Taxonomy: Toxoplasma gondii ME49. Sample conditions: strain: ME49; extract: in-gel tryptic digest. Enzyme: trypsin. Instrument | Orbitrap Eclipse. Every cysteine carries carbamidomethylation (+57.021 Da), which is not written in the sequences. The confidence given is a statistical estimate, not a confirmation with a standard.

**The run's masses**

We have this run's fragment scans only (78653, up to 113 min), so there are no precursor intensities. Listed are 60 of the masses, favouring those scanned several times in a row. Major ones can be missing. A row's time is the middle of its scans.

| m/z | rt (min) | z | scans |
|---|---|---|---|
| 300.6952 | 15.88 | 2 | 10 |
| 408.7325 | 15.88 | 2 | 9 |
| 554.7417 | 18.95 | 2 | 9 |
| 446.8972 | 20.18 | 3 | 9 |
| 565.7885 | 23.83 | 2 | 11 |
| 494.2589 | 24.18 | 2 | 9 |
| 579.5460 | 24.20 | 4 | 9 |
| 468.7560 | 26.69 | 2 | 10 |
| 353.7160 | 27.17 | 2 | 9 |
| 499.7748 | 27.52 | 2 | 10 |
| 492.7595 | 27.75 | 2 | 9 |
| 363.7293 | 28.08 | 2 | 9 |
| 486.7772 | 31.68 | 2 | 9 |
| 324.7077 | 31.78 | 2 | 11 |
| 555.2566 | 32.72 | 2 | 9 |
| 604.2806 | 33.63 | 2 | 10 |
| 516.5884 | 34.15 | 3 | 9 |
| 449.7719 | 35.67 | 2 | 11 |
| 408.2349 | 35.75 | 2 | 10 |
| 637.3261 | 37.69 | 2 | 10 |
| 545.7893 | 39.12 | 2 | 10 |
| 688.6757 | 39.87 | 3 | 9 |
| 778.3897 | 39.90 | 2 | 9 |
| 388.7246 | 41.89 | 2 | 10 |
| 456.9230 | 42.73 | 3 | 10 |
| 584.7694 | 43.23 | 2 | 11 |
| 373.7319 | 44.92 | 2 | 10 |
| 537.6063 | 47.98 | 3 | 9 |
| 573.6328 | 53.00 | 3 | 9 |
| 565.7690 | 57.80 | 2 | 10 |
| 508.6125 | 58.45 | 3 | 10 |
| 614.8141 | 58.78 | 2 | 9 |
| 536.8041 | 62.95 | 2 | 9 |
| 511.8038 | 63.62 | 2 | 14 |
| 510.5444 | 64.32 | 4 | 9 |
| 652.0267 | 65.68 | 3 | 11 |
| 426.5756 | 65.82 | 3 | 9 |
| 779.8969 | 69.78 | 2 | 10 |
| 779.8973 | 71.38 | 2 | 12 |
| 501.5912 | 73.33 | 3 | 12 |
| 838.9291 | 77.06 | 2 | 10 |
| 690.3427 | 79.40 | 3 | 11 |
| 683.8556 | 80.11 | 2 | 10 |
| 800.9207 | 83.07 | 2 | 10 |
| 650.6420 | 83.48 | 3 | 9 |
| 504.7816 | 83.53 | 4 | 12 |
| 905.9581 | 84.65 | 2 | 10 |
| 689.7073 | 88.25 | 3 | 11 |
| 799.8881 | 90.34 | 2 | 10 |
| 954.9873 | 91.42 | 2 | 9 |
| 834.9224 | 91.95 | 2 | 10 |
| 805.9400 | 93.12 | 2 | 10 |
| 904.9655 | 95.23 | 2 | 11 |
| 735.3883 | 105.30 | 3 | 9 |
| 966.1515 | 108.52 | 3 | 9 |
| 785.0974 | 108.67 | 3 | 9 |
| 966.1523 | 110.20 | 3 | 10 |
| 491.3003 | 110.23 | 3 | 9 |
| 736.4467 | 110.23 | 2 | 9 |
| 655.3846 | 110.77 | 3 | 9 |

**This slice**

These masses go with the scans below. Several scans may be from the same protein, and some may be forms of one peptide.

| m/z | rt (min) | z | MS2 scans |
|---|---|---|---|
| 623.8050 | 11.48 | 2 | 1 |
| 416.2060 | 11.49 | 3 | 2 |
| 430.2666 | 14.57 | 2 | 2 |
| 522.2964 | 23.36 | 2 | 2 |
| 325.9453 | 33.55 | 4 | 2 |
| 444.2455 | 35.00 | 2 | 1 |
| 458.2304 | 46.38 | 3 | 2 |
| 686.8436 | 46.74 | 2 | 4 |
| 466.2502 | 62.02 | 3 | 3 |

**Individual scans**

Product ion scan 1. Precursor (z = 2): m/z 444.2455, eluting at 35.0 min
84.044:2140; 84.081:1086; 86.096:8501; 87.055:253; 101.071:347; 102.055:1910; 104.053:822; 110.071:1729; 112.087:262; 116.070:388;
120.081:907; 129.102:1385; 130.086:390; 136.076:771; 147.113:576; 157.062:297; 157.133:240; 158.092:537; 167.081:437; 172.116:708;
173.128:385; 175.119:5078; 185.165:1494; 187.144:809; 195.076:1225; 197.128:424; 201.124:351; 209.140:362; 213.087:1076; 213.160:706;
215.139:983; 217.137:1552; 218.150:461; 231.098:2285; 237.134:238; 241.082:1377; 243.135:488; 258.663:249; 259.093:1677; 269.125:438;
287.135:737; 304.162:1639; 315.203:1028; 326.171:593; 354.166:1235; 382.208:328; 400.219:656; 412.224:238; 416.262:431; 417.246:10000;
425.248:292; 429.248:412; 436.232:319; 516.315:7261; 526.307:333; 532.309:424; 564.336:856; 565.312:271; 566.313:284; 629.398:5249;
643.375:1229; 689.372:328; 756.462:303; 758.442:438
Possible sequences: {"EELVLER": 0.99}
Marked peaks: 175.119 y_1, 304.162 y_2, 417.246 y_3, 516.315 y_4, 258.663 y_4^2+, 629.398 y_5, 315.203 y_5^2+, 758.442 y_6, 259.093 b_2, 158.092 y_1-NH3, 287.135 y_2-NH3, 400.219 y_3-NH3, 241.082 b_2-H2O, 354.166 b_3-H2O, 102.055 a_1, 231.098 a_2, 185.165 int(LV-CO), 213.160 int(LV), 215.139 int(EL-CO), 243.135 int(EL), 84.044 Imm-E-H2O, 86.096 Imm-L/I, 112.087 Imm-R-NH3

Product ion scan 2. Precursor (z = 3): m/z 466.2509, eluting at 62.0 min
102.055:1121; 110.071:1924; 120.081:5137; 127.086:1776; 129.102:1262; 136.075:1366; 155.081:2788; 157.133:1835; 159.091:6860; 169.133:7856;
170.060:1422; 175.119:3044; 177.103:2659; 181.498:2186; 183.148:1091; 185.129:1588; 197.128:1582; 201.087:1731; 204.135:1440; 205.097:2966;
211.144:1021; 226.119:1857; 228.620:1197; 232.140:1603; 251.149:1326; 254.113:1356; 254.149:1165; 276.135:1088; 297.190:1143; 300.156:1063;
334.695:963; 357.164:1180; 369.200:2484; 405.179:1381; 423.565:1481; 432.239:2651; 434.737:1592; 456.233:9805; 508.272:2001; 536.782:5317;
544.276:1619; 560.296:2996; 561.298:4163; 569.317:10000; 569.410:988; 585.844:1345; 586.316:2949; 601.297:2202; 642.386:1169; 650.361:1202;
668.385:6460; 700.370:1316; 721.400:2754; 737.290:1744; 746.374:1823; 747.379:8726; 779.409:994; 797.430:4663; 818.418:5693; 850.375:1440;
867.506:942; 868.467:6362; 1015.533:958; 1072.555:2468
Possible sequences: {"AGPVGFAEVLSHGR": 0.99}
Marked peaks: 175.119 y_1, 232.140 y_2, 369.200 y_3, 456.233 y_4, 228.620 y_4^2+, 569.317 y_5, 668.385 y_6, 334.695 y_6^2+, 797.430 y_7, 868.467 y_8, 434.737 y_8^2+, 1015.533 y_9, 508.272 y_9^2+, 1072.555 y_10, 536.782 y_10^2+, 586.316 y_11^2+, 423.565 y_12^3+, 226.119 b_3, 127.086 int(GP-CO), 155.081 int(GP), 169.133 int(PV-CO), 177.103 int(GF-CO), 197.128 int(PV), 201.087 int(AE), 205.097 int(GF), 254.149 int(GPV), 276.135 int(GFA), 300.156 int(AEV), 405.179 int(GFAE), 601.297 int(PVGFAE), 102.055 Imm-E, 110.071 Imm-H, 120.081 Imm-F

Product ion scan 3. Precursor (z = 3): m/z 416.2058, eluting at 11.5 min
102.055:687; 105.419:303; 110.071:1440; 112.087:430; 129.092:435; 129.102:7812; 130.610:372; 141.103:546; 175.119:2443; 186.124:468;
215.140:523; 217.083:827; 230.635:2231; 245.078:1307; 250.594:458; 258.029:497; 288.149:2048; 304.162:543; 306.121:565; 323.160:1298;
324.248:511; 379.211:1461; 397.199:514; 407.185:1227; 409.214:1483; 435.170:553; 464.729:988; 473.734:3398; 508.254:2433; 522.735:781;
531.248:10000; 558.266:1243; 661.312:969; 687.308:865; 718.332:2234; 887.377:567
Possible sequences: {"GKDELEDRER": 0.99}
Marked peaks: 175.119 y_1, 304.162 y_2, 230.635 y_3^2+, 288.149 y_4^2+, 409.214 y_6^2+, 473.734 y_7^2+, 531.248 y_8^2+, 397.199 y_9^3+, 186.124 b_2, 558.266 y_4-NH3, 687.308 y_5-NH3, 464.729 y_7-H2O^2+, 522.735 y_8-NH3^2+, 217.083 int(DE-CO), 245.078 int(DE), 102.055 Imm-E, 112.087 Imm-R-NH3

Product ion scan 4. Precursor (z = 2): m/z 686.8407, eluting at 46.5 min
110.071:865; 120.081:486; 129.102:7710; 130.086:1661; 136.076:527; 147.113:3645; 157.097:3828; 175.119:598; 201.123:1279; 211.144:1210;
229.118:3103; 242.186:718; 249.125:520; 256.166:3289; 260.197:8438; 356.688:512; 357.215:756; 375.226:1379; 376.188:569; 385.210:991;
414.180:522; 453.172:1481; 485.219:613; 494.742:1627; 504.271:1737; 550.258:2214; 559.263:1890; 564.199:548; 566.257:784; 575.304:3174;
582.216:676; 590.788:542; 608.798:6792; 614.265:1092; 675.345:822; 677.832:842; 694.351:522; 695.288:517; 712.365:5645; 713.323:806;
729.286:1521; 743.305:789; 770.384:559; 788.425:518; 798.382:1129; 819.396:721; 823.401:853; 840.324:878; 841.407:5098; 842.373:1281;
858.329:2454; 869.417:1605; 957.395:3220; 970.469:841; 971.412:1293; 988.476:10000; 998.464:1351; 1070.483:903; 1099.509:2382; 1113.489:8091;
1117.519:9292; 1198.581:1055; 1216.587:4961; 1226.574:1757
Possible sequences: {"GVVEFEHAEDLK": 0.99}
Marked peaks: 147.113 y_1, 260.197 y_2, 375.226 y_3, 504.271 y_4, 575.304 y_5, 712.365 y_6, 356.688 y_6^2+, 841.407 y_7, 988.476 y_8, 494.742 y_8^2+, 1117.519 y_9, 559.263 y_9^2+, 1216.587 y_10, 608.798 y_10^2+, 157.097 b_2, 256.166 b_3, 385.210 b_4, 798.382 b_7, 869.417 b_8, 998.464 b_9, 1113.489 b_10, 1226.574 b_11, 130.086 y_1-NH3, 242.186 y_2-H2O, 357.215 y_3-H2O, 694.351 y_6-H2O, 823.401 y_7-H2O, 970.469 y_8-H2O, 1099.509 y_9-H2O, 550.258 y_9-H2O^2+, 1198.581 y_10-H2O, 129.102 a_2, 770.384 a_7, 677.832 precursor-H2O^2+, 201.123 int(VE-CO), 229.118 int(VE), 376.188 int(VEF), 414.180 int(FEH), 453.172 int(HAED), 485.219 int(FEHA), 110.071 Imm-H, 120.081 Imm-F

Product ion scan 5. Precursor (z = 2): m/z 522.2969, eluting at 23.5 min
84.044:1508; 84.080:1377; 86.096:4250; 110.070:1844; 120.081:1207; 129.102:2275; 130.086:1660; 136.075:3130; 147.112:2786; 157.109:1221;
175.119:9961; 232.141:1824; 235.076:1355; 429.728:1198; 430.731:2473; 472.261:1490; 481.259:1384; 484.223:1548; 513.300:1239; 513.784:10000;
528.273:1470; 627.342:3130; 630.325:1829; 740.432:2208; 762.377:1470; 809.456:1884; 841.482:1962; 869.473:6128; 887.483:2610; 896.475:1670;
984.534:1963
Possible sequences: {"REELVLER": 0.98}
Marked peaks: 175.119 y_1, 887.483 y_7, 528.273 b_4, 627.342 b_5, 740.432 b_6, 869.473 b_7, 157.109 y_1-H2O, 841.482 a_7, 513.784 precursor-NH3^2+, 84.044 Imm-E-H2O, 86.096 Imm-L/I

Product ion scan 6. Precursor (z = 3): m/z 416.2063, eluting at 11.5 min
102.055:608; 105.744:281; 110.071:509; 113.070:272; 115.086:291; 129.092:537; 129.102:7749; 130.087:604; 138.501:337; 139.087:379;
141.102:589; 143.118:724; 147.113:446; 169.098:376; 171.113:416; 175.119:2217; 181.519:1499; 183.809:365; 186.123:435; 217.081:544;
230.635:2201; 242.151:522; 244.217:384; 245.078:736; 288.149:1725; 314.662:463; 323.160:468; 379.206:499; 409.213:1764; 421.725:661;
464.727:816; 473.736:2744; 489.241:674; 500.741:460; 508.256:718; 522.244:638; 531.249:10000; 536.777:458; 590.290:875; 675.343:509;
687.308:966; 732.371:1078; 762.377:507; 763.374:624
The same precursor as scan 3 and at about the same time. Recurring here: that scan's b_2, y_1, y_3^2+, y_4^2+, y_6^2+, y_7^2+ and y_8^2+.
Possible sequences: {"GKDELEDRER": 0.99}
Marked peaks: 175.119 y_1, 230.635 y_3^2+, 288.149 y_4^2+, 409.213 y_6^2+, 473.736 y_7^2+, 531.249 y_8^2+, 186.123 b_2, 687.308 y_5-NH3, 464.727 y_7-H2O^2+, 522.244 y_8-H2O^2+, 169.098 b_2-NH3, 217.081 int(DE-CO), 245.078 int(DE), 102.055 Imm-E

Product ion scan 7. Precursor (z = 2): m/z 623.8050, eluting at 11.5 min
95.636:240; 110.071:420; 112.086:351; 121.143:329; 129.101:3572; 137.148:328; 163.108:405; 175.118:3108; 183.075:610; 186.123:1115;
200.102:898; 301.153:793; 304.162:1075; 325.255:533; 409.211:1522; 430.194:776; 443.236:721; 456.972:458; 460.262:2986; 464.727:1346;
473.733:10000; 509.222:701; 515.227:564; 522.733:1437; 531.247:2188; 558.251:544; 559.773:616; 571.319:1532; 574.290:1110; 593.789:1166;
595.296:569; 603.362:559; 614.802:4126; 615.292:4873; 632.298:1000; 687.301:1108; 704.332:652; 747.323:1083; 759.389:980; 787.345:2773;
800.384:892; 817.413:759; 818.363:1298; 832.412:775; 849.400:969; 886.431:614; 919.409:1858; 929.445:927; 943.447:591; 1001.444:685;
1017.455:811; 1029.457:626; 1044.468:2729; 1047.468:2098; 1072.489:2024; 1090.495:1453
The same neutral mass as scan 3, at another charge and at about the same time. The peaks in common include scan 3's b_2, y_1, y_2, y_6^2+, y_7^2+ and y_8^2+.
Possible sequences: {"GKDELEDRER": 0.99}
Marked peaks: 175.118 y_1, 304.162 y_2, 460.262 y_3, 704.332 y_5, 817.413 y_6, 409.211 y_6^2+, 473.733 y_7^2+, 531.247 y_8^2+, 595.296 y_9^2+, 186.123 b_2, 301.153 b_3, 430.194 b_4, 787.345 b_7, 943.447 b_8, 1072.489 b_9, 443.236 y_3-NH3, 687.301 y_5-NH3, 800.384 y_6-NH3, 464.727 y_7-H2O^2+, 1044.468 y_8-NH3, 522.733 y_8-NH3^2+, 614.802 precursor-H2O^2+, 615.292 precursor-NH3^2+, 112.086 Imm-R-NH3

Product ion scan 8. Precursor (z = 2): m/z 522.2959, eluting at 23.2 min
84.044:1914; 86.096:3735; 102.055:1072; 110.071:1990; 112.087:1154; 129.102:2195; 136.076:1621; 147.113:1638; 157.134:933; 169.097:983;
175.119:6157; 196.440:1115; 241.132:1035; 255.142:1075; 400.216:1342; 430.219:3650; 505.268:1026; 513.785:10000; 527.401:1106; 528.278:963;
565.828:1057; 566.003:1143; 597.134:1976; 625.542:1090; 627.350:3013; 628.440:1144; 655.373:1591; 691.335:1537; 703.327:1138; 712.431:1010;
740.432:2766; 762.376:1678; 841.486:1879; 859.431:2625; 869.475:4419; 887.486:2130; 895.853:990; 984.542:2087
The same precursor as scan 5 and at about the same time. The peaks in common include scan 5's b_4, b_5, b_6, b_7, y_1 and y_7.
Possible sequences: {"REELVLER": 0.95}
Marked peaks: 175.119 y_1, 887.486 y_7, 528.278 b_4, 627.350 b_5, 740.432 b_6, 869.475 b_7, 400.216 y_3-NH3, 841.486 a_7, 513.785 precursor-NH3^2+, 84.044 Imm-E-H2O, 86.096 Imm-L/I, 102.055 Imm-E, 112.087 Imm-R-NH3

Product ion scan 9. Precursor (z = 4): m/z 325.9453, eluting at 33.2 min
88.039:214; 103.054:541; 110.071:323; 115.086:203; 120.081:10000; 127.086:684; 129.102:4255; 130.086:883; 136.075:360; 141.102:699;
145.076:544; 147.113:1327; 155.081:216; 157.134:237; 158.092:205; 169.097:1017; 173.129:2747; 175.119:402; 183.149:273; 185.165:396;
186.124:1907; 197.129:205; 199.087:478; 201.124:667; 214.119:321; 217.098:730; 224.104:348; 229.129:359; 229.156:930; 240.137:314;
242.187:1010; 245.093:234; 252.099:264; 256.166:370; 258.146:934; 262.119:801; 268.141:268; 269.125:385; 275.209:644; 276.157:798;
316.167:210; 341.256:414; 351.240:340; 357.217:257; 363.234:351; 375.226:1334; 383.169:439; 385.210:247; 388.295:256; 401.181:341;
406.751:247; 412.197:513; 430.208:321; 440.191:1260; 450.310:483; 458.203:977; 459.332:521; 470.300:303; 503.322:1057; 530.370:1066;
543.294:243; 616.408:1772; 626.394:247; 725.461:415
Possible sequences: {"VEGRGSVIKVEK": 0.90}
Marked peaks: 147.113 y_1, 276.157 y_2, 375.226 y_3, 503.322 y_4, 616.408 y_5, 129.102 y_1-H2O, 130.086 y_1-NH3, 357.217 y_3-H2O, 201.124 a_2, 258.146 a_3

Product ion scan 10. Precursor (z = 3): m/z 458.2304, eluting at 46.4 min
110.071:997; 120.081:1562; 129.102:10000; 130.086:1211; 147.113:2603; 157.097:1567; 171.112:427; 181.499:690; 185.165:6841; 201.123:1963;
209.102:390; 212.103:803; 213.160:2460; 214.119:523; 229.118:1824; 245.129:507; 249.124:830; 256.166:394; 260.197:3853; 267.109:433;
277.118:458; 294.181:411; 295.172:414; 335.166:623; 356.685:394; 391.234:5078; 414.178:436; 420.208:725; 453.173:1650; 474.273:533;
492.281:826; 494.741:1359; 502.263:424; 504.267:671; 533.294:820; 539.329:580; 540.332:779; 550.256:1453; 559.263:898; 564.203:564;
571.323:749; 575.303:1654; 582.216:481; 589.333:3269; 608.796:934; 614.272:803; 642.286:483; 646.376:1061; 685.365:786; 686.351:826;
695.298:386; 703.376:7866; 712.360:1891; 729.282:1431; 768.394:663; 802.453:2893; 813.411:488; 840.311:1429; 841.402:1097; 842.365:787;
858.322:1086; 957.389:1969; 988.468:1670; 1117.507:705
Same neutral mass as scan 4, in a different charge state and at about the same time. Shared peaks include that scan's y_6, y_6^2+, y_7, y_8, y_8^2+, y_9, y_9^2+ and y_10^2+.
Possible sequences: {"GVVEFEHAEDLK": 0.99}
Marked peaks: 147.113 y_1, 260.197 y_2, 504.267 y_4, 575.303 y_5, 712.360 y_6, 356.685 y_6^2+, 841.402 y_7, 988.468 y_8, 494.741 y_8^2+, 1117.507 y_9, 559.263 y_9^2+, 608.796 y_10^2+, 157.097 b_2, 256.166 b_3, 130.086 y_1-NH3, 550.256 y_9-H2O^2+, 129.102 a_2, 414.178 int(FEH), 453.173 int(HAED), 110.071 Imm-H, 120.081 Imm-F
Probable second peptide in the scan: LVNPTPFK [z=2] - 213.160 b_2, 294.181 y_2, 391.234 y_3, 492.281 y_4, 589.333 y_5, 703.376 y_6

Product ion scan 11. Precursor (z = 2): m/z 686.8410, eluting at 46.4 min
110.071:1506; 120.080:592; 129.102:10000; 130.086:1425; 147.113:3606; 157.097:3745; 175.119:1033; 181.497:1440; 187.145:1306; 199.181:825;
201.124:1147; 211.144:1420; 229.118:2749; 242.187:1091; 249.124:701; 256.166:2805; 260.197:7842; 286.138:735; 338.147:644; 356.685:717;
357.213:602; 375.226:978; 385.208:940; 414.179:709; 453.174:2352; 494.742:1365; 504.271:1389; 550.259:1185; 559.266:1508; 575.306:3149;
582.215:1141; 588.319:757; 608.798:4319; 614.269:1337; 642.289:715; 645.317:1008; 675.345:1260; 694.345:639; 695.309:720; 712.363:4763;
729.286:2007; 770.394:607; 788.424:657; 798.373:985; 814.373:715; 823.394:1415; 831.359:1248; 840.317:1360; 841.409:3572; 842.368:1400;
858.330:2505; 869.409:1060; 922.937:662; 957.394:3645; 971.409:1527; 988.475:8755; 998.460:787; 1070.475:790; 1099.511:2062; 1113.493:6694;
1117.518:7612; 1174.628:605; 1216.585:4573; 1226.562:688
Same precursor as scan 4 and at about the same time. Shared peaks include that scan's y_6^2+, y_7, y_8, y_8^2+, y_9, y_9^2+, y_10 and y_10^2+.
Possible sequences: {"GVVEFEHAEDLK": 0.99}
Marked peaks: 147.113 y_1, 260.197 y_2, 375.226 y_3, 504.271 y_4, 575.306 y_5, 712.363 y_6, 356.685 y_6^2+, 841.409 y_7, 988.475 y_8, 494.742 y_8^2+, 1117.518 y_9, 559.266 y_9^2+, 1216.585 y_10, 608.798 y_10^2+, 157.097 b_2, 256.166 b_3, 385.208 b_4, 798.373 b_7, 869.409 b_8, 998.460 b_9, 1113.493 b_10, 1226.562 b_11, 130.086 y_1-NH3, 242.187 y_2-H2O, 357.213 y_3-H2O, 694.345 y_6-H2O, 823.394 y_7-H2O, 1099.511 y_9-H2O, 550.259 y_9-H2O^2+, 129.102 a_2, 201.124 int(VE-CO), 229.118 int(VE), 338.147 int(EHA), 414.179 int(FEH), 453.174 int(HAED), 110.071 Imm-H, 120.080 Imm-F

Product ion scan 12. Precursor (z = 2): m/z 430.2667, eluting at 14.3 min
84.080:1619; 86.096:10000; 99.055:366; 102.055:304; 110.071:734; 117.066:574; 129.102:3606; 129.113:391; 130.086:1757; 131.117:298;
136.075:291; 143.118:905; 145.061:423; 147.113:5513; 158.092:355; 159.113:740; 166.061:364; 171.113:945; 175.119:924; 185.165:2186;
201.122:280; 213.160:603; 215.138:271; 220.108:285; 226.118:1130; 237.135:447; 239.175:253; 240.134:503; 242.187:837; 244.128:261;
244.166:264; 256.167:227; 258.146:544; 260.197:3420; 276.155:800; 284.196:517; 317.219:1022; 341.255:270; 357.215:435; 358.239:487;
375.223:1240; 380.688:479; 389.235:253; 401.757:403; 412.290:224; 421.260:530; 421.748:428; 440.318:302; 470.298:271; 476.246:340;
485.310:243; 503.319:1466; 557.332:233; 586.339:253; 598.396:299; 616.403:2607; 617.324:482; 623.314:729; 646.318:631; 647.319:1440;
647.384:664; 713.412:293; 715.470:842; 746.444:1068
Relative to scan 9, the neutral mass is about 441.23 Da lighter. Shared peaks include scan 9's y_1, y_2, y_3, y_4 and y_5.
Possible sequences: {"GSVIKVEK": 0.99}
Marked peaks: 147.113 y_1, 276.155 y_2, 375.223 y_3, 503.319 y_4, 616.403 y_5, 715.470 y_6, 358.239 y_6^2+, 401.757 y_7^2+, 145.061 b_2, 244.128 b_3, 357.215 b_4, 485.310 b_5, 713.412 b_7, 129.102 y_1-H2O, 130.086 y_1-NH3, 258.146 y_2-H2O, 598.396 y_5-H2O, 226.118 b_3-H2O, 117.066 a_2, 421.260 precursor-H2O^2+, 421.748 precursor-NH3^2+, 185.165 int(VI-CO), 213.160 int(VI), 242.187 int(IK), 341.255 int(VIK), 470.298 int(IKVE), 84.080 Imm-K-NH3, 86.096 Imm-L/I, 102.055 Imm-E

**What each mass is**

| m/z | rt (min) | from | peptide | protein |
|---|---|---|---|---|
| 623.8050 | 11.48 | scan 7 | GKDELEDRER | RNA recognition motif-containing protein (S8GUL9) |
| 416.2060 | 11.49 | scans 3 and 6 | GKDELEDRER | RNA recognition motif-containing protein (S8GUL9) |
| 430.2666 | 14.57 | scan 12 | GSVIKVEK | RNA recognition motif-containing protein (S8GUL9) |
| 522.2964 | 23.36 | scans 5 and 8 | REELVLER | RNA recognition motif-containing protein (S8GUL9) |
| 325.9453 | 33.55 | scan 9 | VEGRGSVIKVEK | RNA recognition motif-containing protein (S8GUL9) |
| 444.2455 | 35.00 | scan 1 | EELVLER | RNA recognition motif-containing protein (S8GUL9) |
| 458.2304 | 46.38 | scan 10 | GVVEFEHAEDLK | RNA recognition motif-containing protein (S8GUL9) |
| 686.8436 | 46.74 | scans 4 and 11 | GVVEFEHAEDLK | RNA recognition motif-containing protein (S8GUL9) |
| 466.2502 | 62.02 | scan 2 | AGPVGFAEVLSHGR | RNA recognition motif-containing protein (S8GUL9) |

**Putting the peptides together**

- Scans 1, 2, 3, 4, 5, 6, 7, 8, 9, 10, 11 and 12: 7 peptides of RNA recognition motif-containing protein (TGME49_209850, S8GUL9). These scans cover residues 341-366, 379-390, 527-534 and 939-948 of its 1389 residues.